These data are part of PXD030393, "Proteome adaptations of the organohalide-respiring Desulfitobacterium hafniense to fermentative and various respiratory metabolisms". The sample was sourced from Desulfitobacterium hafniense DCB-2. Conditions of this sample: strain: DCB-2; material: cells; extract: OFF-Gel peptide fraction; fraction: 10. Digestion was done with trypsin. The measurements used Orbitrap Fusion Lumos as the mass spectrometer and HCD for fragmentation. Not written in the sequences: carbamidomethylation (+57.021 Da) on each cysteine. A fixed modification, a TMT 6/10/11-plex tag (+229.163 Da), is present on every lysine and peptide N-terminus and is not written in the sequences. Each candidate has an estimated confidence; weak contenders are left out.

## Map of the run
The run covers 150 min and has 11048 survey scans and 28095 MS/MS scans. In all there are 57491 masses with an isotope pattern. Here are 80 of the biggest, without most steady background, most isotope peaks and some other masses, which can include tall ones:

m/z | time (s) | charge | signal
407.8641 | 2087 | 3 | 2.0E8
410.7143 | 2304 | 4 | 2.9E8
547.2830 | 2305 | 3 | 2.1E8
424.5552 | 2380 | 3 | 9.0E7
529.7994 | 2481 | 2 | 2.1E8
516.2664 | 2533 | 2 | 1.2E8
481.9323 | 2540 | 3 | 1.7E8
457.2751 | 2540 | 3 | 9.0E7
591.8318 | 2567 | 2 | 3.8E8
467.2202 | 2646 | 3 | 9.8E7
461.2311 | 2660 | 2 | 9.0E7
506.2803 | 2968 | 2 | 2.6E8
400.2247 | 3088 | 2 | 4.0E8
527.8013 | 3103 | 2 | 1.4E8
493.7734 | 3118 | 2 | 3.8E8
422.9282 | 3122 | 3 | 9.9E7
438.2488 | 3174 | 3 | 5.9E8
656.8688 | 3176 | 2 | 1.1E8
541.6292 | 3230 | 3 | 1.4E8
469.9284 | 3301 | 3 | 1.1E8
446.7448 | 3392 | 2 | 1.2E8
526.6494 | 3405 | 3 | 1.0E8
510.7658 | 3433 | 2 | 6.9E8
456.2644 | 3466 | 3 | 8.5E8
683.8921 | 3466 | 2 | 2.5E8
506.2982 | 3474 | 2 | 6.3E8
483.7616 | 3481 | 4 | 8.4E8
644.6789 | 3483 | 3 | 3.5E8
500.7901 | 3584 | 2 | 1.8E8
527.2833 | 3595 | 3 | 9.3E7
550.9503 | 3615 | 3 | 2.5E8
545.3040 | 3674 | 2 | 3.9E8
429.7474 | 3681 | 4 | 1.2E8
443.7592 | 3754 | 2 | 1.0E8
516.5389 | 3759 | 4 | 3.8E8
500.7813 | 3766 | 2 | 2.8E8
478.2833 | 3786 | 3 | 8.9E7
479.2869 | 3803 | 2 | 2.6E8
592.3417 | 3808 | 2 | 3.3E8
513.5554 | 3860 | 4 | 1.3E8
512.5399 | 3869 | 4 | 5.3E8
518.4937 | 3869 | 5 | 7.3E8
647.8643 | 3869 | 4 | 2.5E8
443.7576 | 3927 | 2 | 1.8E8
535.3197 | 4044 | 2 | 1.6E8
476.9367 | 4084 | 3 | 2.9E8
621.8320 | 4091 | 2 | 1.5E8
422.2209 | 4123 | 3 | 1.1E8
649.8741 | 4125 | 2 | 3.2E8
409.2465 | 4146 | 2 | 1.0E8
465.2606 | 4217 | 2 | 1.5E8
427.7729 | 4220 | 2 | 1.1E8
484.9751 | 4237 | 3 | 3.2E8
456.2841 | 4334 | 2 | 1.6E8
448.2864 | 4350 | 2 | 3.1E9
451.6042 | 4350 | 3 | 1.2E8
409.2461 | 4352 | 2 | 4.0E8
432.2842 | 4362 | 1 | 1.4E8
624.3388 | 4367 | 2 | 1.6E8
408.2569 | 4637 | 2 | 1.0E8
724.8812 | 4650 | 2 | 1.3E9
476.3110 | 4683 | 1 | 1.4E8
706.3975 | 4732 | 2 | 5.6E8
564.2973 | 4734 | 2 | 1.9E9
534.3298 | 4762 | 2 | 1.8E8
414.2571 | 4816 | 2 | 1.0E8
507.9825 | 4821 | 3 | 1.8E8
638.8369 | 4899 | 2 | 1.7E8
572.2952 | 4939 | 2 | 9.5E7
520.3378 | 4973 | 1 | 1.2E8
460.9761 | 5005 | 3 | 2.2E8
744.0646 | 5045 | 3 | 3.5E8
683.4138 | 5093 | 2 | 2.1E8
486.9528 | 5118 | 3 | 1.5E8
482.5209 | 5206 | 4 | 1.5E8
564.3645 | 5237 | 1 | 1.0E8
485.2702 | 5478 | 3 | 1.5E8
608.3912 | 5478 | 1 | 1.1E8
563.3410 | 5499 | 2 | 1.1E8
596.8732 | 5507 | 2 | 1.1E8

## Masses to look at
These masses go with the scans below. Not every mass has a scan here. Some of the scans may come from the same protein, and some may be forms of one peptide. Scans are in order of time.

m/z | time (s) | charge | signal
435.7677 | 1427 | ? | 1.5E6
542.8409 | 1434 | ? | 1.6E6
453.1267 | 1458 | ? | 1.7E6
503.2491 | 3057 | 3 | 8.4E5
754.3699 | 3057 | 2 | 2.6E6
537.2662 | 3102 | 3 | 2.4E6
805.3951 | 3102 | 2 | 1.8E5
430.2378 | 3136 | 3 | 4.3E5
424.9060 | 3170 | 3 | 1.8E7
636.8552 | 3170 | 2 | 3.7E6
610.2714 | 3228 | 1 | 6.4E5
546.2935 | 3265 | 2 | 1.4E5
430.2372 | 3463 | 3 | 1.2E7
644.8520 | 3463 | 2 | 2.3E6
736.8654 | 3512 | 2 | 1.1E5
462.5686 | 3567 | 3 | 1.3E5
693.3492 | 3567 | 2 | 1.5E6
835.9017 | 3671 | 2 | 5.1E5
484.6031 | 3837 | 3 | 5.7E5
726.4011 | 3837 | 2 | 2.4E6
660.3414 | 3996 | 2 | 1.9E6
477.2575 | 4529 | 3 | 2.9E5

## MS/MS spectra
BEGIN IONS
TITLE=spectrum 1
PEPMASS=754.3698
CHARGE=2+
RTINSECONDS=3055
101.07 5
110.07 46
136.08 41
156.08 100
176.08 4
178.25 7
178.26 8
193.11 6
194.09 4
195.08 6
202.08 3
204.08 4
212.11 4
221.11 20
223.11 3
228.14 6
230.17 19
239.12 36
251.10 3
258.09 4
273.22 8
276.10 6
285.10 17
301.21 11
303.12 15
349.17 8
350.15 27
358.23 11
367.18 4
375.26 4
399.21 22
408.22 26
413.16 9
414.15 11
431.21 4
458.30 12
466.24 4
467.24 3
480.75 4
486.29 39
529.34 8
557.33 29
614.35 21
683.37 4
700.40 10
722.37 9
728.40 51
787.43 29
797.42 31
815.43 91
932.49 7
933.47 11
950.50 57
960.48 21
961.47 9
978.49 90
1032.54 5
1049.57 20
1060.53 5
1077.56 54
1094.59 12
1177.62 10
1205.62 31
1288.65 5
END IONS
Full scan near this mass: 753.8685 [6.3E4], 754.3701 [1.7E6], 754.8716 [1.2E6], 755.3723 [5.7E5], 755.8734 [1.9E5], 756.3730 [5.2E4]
Peak identities: 156.08 = y1; 815.43 = b7; 978.49 = b8; 950.50 = a8; 1077.56 = b9; 728.40 = b6; 110.07 = imm H; 136.08 = imm Y; 486.29 = b3; 239.12 = y2-CH4SO; 1205.62 = b10; 797.42 = b7-H2O; 557.33 = b4; 787.43 = a7; 614.35 = b5; 960.48 = b8-H2O; 1049.57 = a9; 230.17 = tag ion; 285.10 = y2-H2O; 303.12 = y2; 458.30 = a3; 414.15 = y3-NH3; 358.23 = b2; 301.21 = b1; 700.40 = a6; 1177.62 = a10; 961.47 = b8-NH3; 413.16 = y3-H2O; 722.37 = parent-CH4SO++; 273.22 = a1; 529.34 = a4; 228.14 = internal VQ; 276.10 = internal QM[+15.9949]; 1060.53 = b9-NH3; 101.07 = imm Q; 367.18 = y3-CH4SO; 466.24 = y4-CH4SO; 223.11 = internal SY-CO; 251.10 = internal SY; 202.08 = internal NS
Assignment: AGQAGNSYVQM[+15.9949]H (prob. 99%)
From: AAA ATPase central domain protein (Dhaf_3309, B8G2H7)

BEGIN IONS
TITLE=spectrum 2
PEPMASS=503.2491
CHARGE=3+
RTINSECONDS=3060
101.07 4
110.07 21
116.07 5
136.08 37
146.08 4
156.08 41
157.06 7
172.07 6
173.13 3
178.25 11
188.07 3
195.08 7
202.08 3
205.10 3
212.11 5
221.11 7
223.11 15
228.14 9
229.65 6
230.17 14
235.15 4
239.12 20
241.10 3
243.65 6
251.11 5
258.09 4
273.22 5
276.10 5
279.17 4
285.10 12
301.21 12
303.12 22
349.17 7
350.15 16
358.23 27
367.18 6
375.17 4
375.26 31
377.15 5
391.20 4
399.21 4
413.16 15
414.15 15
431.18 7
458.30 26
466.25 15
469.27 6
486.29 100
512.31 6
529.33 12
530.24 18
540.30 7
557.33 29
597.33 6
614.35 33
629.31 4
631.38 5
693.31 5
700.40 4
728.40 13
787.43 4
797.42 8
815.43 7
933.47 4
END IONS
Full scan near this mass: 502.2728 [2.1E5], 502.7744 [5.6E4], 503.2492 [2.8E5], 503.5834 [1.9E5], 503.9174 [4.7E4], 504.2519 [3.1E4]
Same neutral mass as scan 1, at another charge and at about the same time. Shared peaks include that scan's b2, b3, b4, b5, b6, b7, y1 and y2.
Peak identities: 486.29 = b3; 156.08 = y1; 136.08 = imm Y; 614.35 = b5; 557.33 = b4; 358.23 = b2; 458.30 = a3; 303.12 = y2; 110.07 = imm H; 239.12 = y2-CH4SO; 530.24 = y4; 414.15 = y3-NH3; 466.25 = y4-CH4SO; 413.16 = y3-H2O; 223.11 = internal SY-CO; 230.17 = tag ion; 728.40 = b6; 529.33 = a4; 301.21 = b1; 285.10 = y2-H2O; 228.14 = internal VQ; 797.42 = b7-H2O; 815.43 = b7; 431.18 = y3; 540.30 = b4-NH3; 469.27 = b3-NH3; 597.33 = b5-NH3; 172.07 = internal GN; 367.18 = y3-CH4SO; 276.10 = internal QM[+15.9949]; 251.11 = internal SY; 273.22 = a1; 693.31 = y5; 391.20 = internal YVQ; 629.31 = y5-CH4SO; 375.17 = internal VQM[+15.9949]; 787.43 = a7; 700.40 = a6; 101.07 = imm Q; 202.08 = internal NS
Assignment: AGQAGNSYVQM[+15.9949]H (prob. 95%)
From: AAA ATPase central domain protein (Dhaf_3309, B8G2H7)

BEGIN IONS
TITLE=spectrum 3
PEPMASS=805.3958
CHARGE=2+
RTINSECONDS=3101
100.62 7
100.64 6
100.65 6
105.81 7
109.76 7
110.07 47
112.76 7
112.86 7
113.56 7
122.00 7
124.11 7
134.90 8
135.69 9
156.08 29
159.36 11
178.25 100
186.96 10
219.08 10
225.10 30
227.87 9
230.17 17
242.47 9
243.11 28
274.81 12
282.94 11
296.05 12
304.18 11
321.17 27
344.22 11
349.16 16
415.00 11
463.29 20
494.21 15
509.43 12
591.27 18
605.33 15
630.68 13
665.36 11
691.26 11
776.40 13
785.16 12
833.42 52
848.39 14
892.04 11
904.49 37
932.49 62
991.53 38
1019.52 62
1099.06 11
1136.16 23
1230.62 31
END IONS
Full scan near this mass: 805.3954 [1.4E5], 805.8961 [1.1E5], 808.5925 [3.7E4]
Peak identities: 932.49 = b10; 1019.52 = b11; 833.42 = b9; 110.07 = imm H; 991.53 = a11; 904.49 = a10; 1230.62 = b14; 225.10 = y2-H2O; 156.08 = y1; 243.11 = y2; 463.29 = a3; 591.27 = y6; 230.17 = tag ion; 349.16 = internal PGGH; 605.33 = b5; 494.21 = y5; 776.40 = b8; 344.22 = b2
Assignment: GGFGGGGGGVSPGGHSH (prob. 99%)
From: TPM domain-containing protein (Dhaf_3077, B8G039)

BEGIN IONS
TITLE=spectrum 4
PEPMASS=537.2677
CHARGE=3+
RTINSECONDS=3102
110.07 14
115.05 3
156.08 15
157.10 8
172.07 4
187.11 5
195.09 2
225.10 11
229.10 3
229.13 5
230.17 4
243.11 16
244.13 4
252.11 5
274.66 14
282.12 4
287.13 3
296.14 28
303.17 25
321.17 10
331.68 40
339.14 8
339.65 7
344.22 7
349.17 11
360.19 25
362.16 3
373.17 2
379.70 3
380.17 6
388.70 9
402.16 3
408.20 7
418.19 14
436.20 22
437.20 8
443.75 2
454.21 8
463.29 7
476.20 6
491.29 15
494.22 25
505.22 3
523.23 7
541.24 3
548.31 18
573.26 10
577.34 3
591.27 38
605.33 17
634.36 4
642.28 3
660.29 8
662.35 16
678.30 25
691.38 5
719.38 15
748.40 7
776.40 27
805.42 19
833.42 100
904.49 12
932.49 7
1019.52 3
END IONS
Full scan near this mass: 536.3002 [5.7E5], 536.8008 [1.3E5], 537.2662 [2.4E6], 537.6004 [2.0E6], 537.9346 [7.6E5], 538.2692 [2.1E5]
Same neutral mass as scan 3, in a different charge state and at about the same time. Shared peaks include scan 3's b8, b9, b10, b11, y1, y2, y5 and y6.
Peak identities: 833.42 = b9; 591.27 = y6; 296.14 = y6++; 776.40 = b8; 494.22 = y5; 678.30 = y7; 436.20 = internal PGGHS; 805.42 = a9; 548.31 = b4; 605.33 = b5; 662.35 = b6; 243.11 = y2; 719.38 = b7; 156.08 = y1; 491.29 = b3; 110.07 = imm H; 904.49 = a10; 349.17 = internal PGGH; 225.10 = y2-H2O; 573.26 = y6-H2O; 339.14 = internal GGHS; 437.20 = y4; 157.10 = internal GV; 660.29 = y7-H2O; 344.22 = b2; 932.49 = b10; 463.29 = a3; 748.40 = a8; 339.65 = y7++; 476.20 = y5-H2O; 380.17 = y3; 252.11 = internal GGH; 187.11 = internal VS; 691.38 = a7; 230.17 = tag ion; 634.36 = a6; 172.07 = internal GGG; 282.12 = internal GHS; 244.13 = internal GVS; 362.16 = y3-H2O; 287.13 = y6-H2O++; 1019.52 = b11; 577.34 = a5; 229.10 = internal GGGG; 115.05 = internal GG; 195.09 = internal GH
Assignment: GGFGGGGGGVSPGGHSH (prob. 99%)
From: TPM domain-containing protein (Dhaf_3077, B8G039)

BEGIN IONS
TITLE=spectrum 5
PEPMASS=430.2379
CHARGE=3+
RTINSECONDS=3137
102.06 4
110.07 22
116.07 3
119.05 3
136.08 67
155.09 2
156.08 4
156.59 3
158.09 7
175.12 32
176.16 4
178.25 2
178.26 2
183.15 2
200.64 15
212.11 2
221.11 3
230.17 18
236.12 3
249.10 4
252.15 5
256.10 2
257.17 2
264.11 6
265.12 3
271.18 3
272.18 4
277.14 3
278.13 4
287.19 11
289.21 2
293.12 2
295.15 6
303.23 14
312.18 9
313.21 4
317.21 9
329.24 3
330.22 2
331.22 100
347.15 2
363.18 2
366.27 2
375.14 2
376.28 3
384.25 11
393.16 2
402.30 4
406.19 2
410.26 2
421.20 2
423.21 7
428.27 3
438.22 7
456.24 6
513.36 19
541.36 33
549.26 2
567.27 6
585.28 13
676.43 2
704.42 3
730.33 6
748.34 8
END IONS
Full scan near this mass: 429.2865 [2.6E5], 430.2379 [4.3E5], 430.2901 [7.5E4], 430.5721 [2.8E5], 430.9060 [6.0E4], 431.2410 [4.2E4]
Peak identities: no assignments
Assignment: unassigned

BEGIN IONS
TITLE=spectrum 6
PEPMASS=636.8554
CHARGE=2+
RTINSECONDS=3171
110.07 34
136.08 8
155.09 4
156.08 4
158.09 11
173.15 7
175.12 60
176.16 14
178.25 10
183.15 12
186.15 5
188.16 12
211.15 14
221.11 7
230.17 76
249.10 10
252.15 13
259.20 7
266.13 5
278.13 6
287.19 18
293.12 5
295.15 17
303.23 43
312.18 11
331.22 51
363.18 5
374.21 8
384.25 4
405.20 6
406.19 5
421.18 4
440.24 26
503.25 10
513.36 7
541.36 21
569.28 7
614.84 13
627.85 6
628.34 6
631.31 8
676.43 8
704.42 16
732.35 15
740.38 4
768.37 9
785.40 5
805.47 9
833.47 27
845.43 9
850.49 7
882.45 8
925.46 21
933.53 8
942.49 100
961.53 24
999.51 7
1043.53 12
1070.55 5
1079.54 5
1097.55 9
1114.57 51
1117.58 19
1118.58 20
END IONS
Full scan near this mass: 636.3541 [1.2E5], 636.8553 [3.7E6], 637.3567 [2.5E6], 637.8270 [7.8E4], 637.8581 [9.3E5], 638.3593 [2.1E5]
Peak identities: 942.49 = y7; 230.17 = tag ion; 175.12 = y1; 331.22 = b1; 303.23 = a1; 110.07 = imm H; 833.47 = b5; 440.24 = y3; 961.53 = b6; 925.46 = y7-NH3; 541.36 = b3; 295.15 = y2-NH3; 704.42 = b4; 732.35 = y5; 211.15 = internal PL; 183.15 = internal PL-CO; 312.18 = y2; 158.09 = y1-NH3; 503.25 = internal PLYE; 805.47 = a5; 845.43 = y6; 768.37 = internal PLYEQH; 631.31 = internal PLYEQ; 136.08 = imm Y; 374.21 = internal PLY; 676.43 = a4; 933.53 = a6; 569.28 = y4; 513.36 = a3; 628.34 = parent-NH3++; 627.85 = parent-H2O++; 293.12 = internal YE; 266.13 = internal QH; 421.18 = internal YEQ
Assignment: TPLYEQHR (prob. 99%)
From: Aminomethyltransferase (gcvT, B8FT33)

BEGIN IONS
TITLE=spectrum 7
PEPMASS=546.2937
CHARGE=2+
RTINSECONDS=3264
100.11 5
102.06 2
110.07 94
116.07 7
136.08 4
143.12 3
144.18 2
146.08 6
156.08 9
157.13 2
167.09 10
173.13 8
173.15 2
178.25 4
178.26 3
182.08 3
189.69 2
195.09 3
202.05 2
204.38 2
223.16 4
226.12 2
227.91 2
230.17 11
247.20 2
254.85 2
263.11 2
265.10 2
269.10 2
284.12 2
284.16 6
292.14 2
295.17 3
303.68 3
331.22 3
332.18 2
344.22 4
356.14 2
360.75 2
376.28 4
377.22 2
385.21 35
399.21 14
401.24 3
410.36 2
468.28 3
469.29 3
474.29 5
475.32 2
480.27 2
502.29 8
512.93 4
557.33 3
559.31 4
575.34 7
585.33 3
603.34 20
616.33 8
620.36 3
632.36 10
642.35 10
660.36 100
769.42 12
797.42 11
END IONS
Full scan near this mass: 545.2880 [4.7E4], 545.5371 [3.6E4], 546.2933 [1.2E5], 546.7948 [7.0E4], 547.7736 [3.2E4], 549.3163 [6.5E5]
Peak identities: 660.36 = b5; 110.07 = imm H; 603.34 = b4; 399.21 = b6++; 769.42 = a6; 797.42 = b6; 230.17 = tag ion; 167.09 = internal GH-CO; 632.36 = a5; 642.35 = b5-H2O; 502.29 = b3; 575.34 = a4; 474.29 = a3; 136.08 = imm Y; 344.22 = b1; 401.24 = b2; 195.09 = internal GH; 585.33 = b4-H2O; 295.17 = y2; 182.08 = y1
Assignment: NGTTGHIY (prob. 99%)
From: Extracellular solute-binding protein family 3 (Dhaf_3796, B8FRQ2)

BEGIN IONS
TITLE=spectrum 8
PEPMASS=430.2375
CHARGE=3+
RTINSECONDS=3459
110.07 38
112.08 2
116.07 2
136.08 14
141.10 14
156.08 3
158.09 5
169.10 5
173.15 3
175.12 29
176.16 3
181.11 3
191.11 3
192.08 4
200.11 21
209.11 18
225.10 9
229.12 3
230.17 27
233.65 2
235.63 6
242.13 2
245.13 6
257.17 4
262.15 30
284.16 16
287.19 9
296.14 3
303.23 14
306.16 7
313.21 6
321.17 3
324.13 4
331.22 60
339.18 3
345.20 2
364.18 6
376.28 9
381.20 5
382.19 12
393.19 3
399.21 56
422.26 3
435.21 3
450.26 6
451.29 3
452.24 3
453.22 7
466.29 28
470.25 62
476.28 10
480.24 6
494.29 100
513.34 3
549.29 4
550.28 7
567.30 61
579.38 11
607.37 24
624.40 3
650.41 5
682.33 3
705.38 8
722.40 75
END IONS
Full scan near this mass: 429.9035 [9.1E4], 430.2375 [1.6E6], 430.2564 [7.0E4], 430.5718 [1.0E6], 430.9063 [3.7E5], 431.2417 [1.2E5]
Peak identities: 494.29 = b2; 722.40 = b4; 470.25 = y4; 567.30 = y5; 331.22 = b1; 399.21 = y3; 110.07 = imm H; 262.15 = y2; 175.12 = y1; 466.29 = a2; 230.17 = tag ion; 607.37 = b3; 200.11 = y3++; 209.11 = internal AH; 284.16 = y5++; 136.08 = imm Y; 141.10 = internal PA-CO; 303.23 = a1; 382.19 = y3-NH3; 579.38 = a3; 476.28 = b2-H2O; 225.10 = internal HS; 306.16 = internal PAH; 453.22 = y4-NH3; 550.28 = y5-NH3; 235.63 = y4++; 245.13 = y2-NH3; 381.20 = y3-H2O; 158.09 = y1-NH3; 169.10 = internal PA; 549.29 = y5-H2O; 181.11 = internal AH-CO; 191.11 = y3-H2O++; 393.19 = internal PAHS; 296.14 = internal AHS; 452.24 = y4-H2O; 229.12 = internal LD; 682.33 = y6
Assignment: TYLDPAHSR (prob. 99%)
From: TPM domain-containing protein (Dhaf_3077, B8G039)

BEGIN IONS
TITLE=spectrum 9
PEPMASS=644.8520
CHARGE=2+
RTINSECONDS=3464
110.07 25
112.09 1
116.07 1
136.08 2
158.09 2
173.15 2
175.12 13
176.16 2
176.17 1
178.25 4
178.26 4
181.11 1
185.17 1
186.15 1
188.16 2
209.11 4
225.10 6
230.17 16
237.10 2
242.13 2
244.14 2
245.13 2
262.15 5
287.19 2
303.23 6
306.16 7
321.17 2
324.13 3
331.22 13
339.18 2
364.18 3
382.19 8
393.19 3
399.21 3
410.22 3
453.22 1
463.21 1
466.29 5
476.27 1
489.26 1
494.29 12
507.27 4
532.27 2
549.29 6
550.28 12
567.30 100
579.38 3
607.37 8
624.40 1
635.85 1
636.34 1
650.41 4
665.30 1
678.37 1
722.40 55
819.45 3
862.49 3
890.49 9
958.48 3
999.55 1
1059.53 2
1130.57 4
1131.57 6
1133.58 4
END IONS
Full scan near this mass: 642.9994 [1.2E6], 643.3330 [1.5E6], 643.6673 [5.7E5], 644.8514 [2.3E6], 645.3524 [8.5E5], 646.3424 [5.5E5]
Same neutral mass as scan 8, at another charge and at about the same time. Recurring here: that scan's b1, b2, b3, b4, y1, y2, y3 and y5.
Peak identities: 567.30 = y5; 722.40 = b4; 110.07 = imm H; 230.17 = tag ion; 331.22 = b1; 175.12 = y1; 550.28 = y5-NH3; 494.29 = b2; 890.49 = b6; 382.19 = y3-NH3; 607.37 = b3; 306.16 = internal PAH; 225.10 = internal HS; 549.29 = y5-H2O; 303.23 = a1; 262.15 = y2; 466.29 = a2; 209.11 = internal AH; 862.49 = a6; 393.19 = internal PAHS; 579.38 = a3; 958.48 = y8; 399.21 = y3; 819.45 = b5; 136.08 = imm Y; 158.09 = y1-NH3; 245.13 = y2-NH3; 244.14 = y2-H2O; 665.30 = y6-NH3; 112.09 = imm R-NH3; 636.34 = parent-NH3++; 635.85 = parent-H2O++; 476.27 = b2-H2O; 453.22 = y4-NH3; 181.11 = internal AH-CO
Assignment: TYLDPAHSR (prob. 99%)
From: TPM domain-containing protein (Dhaf_3077, B8G039)

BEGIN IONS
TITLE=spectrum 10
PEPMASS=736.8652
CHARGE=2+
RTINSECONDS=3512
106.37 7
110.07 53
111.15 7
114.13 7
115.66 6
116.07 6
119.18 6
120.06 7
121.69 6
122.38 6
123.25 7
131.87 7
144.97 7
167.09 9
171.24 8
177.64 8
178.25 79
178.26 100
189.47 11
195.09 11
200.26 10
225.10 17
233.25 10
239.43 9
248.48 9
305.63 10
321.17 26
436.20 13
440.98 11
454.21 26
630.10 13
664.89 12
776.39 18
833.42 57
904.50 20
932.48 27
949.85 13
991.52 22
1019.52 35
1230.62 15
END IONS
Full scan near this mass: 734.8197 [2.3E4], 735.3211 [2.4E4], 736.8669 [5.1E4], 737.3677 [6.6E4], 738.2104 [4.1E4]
Relative to scan 3, the neutral mass is about 137.06 Da lighter. The peaks in common include scan 3's b8, b9, b10, b11 and b14. Moved by the same mass: that scan's y6 to 454.21 (y5 here).
Peak identities: 833.42 = b9; 110.07 = imm H; 1019.52 = b11; 932.48 = b10; 454.21 = y5; 991.52 = a11; 904.50 = a10; 776.39 = b8; 225.10 = y2-H2O; 1230.62 = b14; 436.20 = y5-H2O
Assignment: GGFGGGGGGVSPGGHS (prob. 85%)
From: TPM domain-containing protein (Dhaf_3077, B8G039)

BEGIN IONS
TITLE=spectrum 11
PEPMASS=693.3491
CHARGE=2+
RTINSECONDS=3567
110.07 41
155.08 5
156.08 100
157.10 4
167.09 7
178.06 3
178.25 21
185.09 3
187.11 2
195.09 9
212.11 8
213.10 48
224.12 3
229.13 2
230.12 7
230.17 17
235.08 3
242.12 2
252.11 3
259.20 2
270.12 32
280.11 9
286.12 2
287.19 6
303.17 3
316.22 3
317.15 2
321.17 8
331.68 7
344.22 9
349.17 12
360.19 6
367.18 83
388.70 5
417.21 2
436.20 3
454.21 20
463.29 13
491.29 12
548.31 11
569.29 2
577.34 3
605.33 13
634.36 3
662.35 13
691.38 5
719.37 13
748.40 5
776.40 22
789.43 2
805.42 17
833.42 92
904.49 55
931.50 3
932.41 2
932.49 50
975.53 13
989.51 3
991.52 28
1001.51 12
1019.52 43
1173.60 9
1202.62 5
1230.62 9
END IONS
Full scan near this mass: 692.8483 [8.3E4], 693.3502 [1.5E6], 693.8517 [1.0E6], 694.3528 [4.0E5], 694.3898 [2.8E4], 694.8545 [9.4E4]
Against scan 10, the neutral mass is about 87.03 Da lighter. Shared peaks include scan 10's b8, b9, b10, b11 and b14. Shifted by that mass: scan 10's y5 to 367.18 (y4 here).
Peak identities: 156.08 = y1; 833.42 = b9; 367.18 = y4; 904.49 = a10; 932.49 = b10; 213.10 = y2; 1019.52 = b11; 110.07 = imm H; 270.12 = y3; 991.52 = a11; 776.40 = b8; 454.21 = y5; 230.17 = tag ion; 805.42 = a9; 719.37 = b7; 463.29 = a3; 605.33 = b5; 662.35 = b6; 1001.51 = b11-H2O; 349.17 = y4-H2O; 491.29 = b3; 548.31 = b4; 344.22 = b2; 1230.62 = b14; 1173.60 = b13; 195.09 = y2-H2O; 212.11 = internal PGG; 287.19 = b1; 748.40 = a8; 691.38 = a7; 155.08 = internal PG; 1202.62 = a14; 157.10 = internal GV; 185.09 = internal SP; 634.36 = a6; 316.22 = a2; 577.34 = a5; 436.20 = y5-H2O; 252.11 = y3-H2O; 259.20 = a1; 187.11 = internal VS; 242.12 = internal SPG
Assignment: GGFGGGGGGVSPGGH (prob. 99%)
From: TPM domain-containing protein (Dhaf_3077, B8G039)

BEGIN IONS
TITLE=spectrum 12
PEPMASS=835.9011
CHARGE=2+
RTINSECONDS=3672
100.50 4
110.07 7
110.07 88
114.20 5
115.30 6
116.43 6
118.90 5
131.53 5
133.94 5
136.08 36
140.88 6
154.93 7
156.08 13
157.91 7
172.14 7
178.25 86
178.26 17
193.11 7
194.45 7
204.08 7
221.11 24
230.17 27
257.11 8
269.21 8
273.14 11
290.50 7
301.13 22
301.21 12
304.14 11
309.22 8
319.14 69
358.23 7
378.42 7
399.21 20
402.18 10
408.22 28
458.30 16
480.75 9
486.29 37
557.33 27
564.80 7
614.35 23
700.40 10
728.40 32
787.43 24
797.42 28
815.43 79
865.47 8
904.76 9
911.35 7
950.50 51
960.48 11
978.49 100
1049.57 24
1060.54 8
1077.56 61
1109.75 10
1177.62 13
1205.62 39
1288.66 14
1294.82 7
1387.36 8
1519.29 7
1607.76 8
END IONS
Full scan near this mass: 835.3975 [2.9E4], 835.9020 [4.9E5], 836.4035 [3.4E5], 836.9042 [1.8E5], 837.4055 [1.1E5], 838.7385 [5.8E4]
Compared with scan 2, this peptide measures about 163.06 Da heavier. The peaks in common include scan 2's b1, b2, b3, b4, b5, b6 and b7. Shifted by that mass: scan 2's y1 to 319.14 (y2 here).
Peak identities: 978.49 = b8; 110.07 = imm H; 815.43 = b7; 319.14 = y2; 1077.56 = b9; 950.50 = a8; 1205.62 = b10; 486.29 = b3; 136.08 = imm Y; 728.40 = b6; 797.42 = b7-H2O; 557.33 = b4; 230.17 = tag ion; 1049.57 = a9; 787.43 = a7; 614.35 = b5; 301.13 = y2-H2O; 458.30 = a3; 1288.66 = b11-CH4SO; 1177.62 = a10; 301.21 = b1; 960.48 = b8-H2O; 402.18 = y3-CH4SO; 700.40 = a6; 1060.54 = b9-NH3; 358.23 = b2
Assignment: AGQAGNSYVQM[+15.9949]HY (prob. 99%)
From: AAA ATPase central domain protein (Dhaf_3309, B8G2H7)

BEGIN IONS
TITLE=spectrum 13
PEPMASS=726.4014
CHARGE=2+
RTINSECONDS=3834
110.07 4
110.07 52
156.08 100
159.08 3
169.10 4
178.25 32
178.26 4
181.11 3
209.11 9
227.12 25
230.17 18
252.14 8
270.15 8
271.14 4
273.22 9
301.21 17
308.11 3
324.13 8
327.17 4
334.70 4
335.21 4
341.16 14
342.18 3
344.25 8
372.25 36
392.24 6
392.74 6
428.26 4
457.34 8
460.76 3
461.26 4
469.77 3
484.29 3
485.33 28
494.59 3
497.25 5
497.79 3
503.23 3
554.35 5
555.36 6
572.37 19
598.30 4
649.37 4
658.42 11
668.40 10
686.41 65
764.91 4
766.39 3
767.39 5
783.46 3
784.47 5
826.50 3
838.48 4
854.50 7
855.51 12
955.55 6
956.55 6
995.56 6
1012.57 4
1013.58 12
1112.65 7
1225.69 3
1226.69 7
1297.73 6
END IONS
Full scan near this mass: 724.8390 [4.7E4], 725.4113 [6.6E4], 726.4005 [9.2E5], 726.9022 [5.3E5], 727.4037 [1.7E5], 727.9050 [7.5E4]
Peak identities: 156.08 = y1; 686.41 = b5; 110.07 = imm H; 372.25 = b2; 485.33 = b3; 227.12 = y2; 572.37 = b4; 230.17 = tag ion; 301.21 = b1; 341.16 = y3; 658.42 = a5; 668.40 = b5-H2O; 273.22 = a1; 209.11 = y2-H2O; 457.34 = a3; 270.15 = internal PAT; 324.13 = y3-NH3; 252.14 = internal PAT-H2O; 344.25 = a2; 854.50 = b7; 956.55 = b8 iso1; 955.55 = b8; 497.25 = y5; 554.35 = b4-H2O; 598.30 = y6; 271.14 = internal GVN; 327.17 = internal PATG; 1012.57 = b9; 169.10 = internal PA; 826.50 = a7; 766.39 = y8; 159.08 = internal TG; 1225.69 = b11; 342.18 = internal GVNA; 783.46 = b6
Assignment: AAISNPATGVNAH (prob. 99%)
From: LPXTG-motif cell wall anchor domain protein (Dhaf_4303, B8FUN8)

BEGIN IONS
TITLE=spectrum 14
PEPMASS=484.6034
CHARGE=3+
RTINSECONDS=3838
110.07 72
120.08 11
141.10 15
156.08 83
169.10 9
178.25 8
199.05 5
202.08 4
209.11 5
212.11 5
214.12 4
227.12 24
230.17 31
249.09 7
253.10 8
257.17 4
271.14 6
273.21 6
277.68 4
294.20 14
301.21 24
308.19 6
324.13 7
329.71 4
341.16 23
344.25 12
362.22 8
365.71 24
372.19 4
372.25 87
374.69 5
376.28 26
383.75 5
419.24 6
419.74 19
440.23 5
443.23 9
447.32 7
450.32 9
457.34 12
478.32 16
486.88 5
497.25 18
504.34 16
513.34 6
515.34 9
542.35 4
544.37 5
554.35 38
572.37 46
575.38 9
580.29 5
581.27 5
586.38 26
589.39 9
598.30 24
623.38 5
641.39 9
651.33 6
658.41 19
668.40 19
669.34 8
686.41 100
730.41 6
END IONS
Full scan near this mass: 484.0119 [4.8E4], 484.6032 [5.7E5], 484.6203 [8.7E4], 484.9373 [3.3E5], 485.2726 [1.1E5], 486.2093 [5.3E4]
The same neutral mass as scan 13, in a different charge state and at about the same time. Recurring here: that scan's b2, b4, b5, y1, y2, y3, y5 and y6.
Peak identities: 686.41 = b5; 372.25 = b2; 156.08 = y1; 110.07 = imm H; 572.37 = b4; 554.35 = b4-H2O; 230.17 = tag ion; 227.12 = y2; 301.21 = b1; 598.30 = y6; 341.16 = y3; 668.40 = b5-H2O; 658.41 = a5; 497.25 = y5; 141.10 = internal PA-CO; 344.25 = a2; 457.34 = a3; 169.10 = internal PA; 669.34 = y7; 324.13 = y3-NH3; 273.21 = a1; 651.33 = y7-H2O; 271.14 = internal GVN; 440.23 = y4; 209.11 = y2-H2O; 374.69 = y8-H2O++; 581.27 = y6-NH3; 212.11 = y4-NH3++; 580.29 = y6-H2O; 544.37 = a4; 214.12 = internal VN; 372.19 = internal TGVN; 202.08 = internal SN
Assignment: AAISNPATGVNAH (prob. 99%)
From: LPXTG-motif cell wall anchor domain protein (Dhaf_4303, B8FUN8)

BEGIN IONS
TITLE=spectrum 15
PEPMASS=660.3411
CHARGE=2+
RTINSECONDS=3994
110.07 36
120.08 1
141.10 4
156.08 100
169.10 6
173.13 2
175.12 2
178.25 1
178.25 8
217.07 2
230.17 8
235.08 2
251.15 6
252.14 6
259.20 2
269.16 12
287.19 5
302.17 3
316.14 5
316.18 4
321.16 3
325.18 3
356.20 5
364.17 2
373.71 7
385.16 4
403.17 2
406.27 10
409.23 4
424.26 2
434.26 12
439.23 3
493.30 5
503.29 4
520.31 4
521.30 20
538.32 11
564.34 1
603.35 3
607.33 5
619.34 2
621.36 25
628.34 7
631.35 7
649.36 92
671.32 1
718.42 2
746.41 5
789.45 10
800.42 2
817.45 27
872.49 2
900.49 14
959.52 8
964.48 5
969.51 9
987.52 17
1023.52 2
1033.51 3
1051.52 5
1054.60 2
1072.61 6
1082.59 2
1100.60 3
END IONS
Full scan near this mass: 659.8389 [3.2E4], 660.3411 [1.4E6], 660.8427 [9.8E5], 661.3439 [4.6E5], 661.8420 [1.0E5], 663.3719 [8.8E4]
Peak identities: 156.08 = y1; 649.36 = b4; 110.07 = imm H; 817.45 = b6; 621.36 = a4; 521.30 = b3; 987.52 = b8-CH4SO; 900.49 = b7-CH4SO; 434.26 = b2; 269.16 = y2; 789.45 = a6; 406.27 = a2; 230.17 = tag ion; 628.34 = parent-CH4SO++; 631.35 = b4-H2O; 169.10 = internal PA; 251.15 = y2-H2O; 356.20 = y3; 287.19 = b1; 493.30 = a3; 1051.52 = b8; 316.14 = internal PAM[+15.9949]; 746.41 = b5; 607.33 = y6-CH4SO; 964.48 = b7; 503.29 = b3-H2O; 141.10 = internal PA-CO; 439.23 = y4-CH4SO; 1100.60 = b9-CH4SO; 1033.51 = b8-H2O; 403.17 = internal PAM[+15.9949]S; 800.42 = b6-NH3; 1023.52 = a8; 259.20 = a1; 235.08 = internal M[+15.9949]S; 217.07 = internal M[+15.9949]S-H2O; 718.42 = a5; 120.08 = imm F; 671.32 = y6
Assignment: GFSQPAM[+15.9949]SLH (prob. 99%)
From: AAA ATPase central domain protein (Dhaf_3309, B8G2H7)

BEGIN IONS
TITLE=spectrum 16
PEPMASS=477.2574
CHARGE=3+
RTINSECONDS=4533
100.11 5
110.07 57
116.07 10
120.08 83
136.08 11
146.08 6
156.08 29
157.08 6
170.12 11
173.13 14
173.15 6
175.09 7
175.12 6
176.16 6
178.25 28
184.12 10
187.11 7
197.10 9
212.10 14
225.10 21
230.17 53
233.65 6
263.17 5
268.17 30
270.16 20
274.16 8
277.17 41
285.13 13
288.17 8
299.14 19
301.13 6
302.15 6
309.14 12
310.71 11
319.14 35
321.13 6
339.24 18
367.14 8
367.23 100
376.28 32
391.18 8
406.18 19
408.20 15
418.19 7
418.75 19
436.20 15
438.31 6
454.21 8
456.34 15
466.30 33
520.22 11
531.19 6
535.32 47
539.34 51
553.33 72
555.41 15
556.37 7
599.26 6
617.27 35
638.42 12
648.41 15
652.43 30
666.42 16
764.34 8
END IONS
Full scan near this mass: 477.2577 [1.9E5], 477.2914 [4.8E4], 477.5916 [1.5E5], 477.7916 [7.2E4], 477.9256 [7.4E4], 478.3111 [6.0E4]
Peak identities: 367.23 = b1; 120.08 = imm F; 553.33 = b3; 110.07 = imm H; 230.17 = tag ion; 535.32 = b3-H2O; 277.17 = b3++; 319.14 = y2; 617.27 = y5; 466.30 = b2; 268.17 = b3-H2O++; 225.10 = internal SH; 299.14 = internal PNS; 406.18 = y3; 339.24 = a1; 666.42 = b4; 648.41 = b4-H2O; 436.20 = internal PNSH; 212.10 = internal PN; 309.14 = y5++; 638.42 = a4; 136.08 = imm Y; 520.22 = y4; 184.12 = b1++; 197.10 = internal SH-CO; 764.34 = y6; 187.11 = internal VS; 301.13 = y2-H2O; 599.26 = y5-H2O; 233.65 = b2++; 438.31 = a2
Assignment: HVSIFPNSHY (prob. 99%)
From: UvrABC system protein B (uvrB, B8FYX8)

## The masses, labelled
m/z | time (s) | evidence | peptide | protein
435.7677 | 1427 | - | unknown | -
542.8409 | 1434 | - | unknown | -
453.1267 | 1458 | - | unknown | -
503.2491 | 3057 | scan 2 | AGQAGNSYVQM[+15.9949]H | AAA ATPase central domain protein (B8G2H7)
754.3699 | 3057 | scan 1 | AGQAGNSYVQM[+15.9949]H | AAA ATPase central domain protein (B8G2H7)
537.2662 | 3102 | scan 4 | GGFGGGGGGVSPGGHSH | TPM domain-containing protein (B8G039)
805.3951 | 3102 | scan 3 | GGFGGGGGGVSPGGHSH | TPM domain-containing protein (B8G039)
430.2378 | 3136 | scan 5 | unknown | -
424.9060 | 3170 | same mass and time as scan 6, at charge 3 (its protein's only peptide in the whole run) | TPLYEQHR | gcvT (rests on one peptide)
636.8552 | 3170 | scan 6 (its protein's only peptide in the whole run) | TPLYEQHR | gcvT (rests on one peptide)
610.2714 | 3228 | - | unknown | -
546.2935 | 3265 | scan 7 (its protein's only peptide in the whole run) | NGTTGHIY | Extracellular solute-binding protein family 3 (B8FRQ2) (rests on one peptide)
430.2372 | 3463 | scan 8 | TYLDPAHSR | TPM domain-containing protein (B8G039)
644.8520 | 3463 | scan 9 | TYLDPAHSR | TPM domain-containing protein (B8G039)
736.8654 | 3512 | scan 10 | GGFGGGGGGVSPGGHS | TPM domain-containing protein (B8G039)
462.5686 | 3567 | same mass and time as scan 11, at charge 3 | GGFGGGGGGVSPGGH | TPM domain-containing protein (B8G039)
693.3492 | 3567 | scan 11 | GGFGGGGGGVSPGGH | TPM domain-containing protein (B8G039)
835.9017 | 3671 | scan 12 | AGQAGNSYVQM[+15.9949]HY | AAA ATPase central domain protein (B8G2H7)
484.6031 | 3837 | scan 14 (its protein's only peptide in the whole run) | AAISNPATGVNAH | LPXTG-motif cell wall anchor domain protein (B8FUN8) (rests on one peptide)
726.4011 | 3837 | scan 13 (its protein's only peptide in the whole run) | AAISNPATGVNAH | LPXTG-motif cell wall anchor domain protein (B8FUN8) (rests on one peptide)
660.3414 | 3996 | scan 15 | GFSQPAM[+15.9949]SLH | AAA ATPase central domain protein (B8G2H7)
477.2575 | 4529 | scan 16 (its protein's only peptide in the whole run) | HVSIFPNSHY | uvrB (rests on one peptide)

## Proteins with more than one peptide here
- Scans 1, 2, 12 and 15: 3 peptides of AAA ATPase central domain protein (Dhaf_3309, B8G2H7). These scans cover residues 70-82 and 387-396 of its 617 residues.
- Scans 3, 4, 8, 9, 10 and 11: 4 peptides of TPM domain-containing protein (Dhaf_3077, B8G039). These scans cover residues 231-239 and 273-289 of its 296 residues.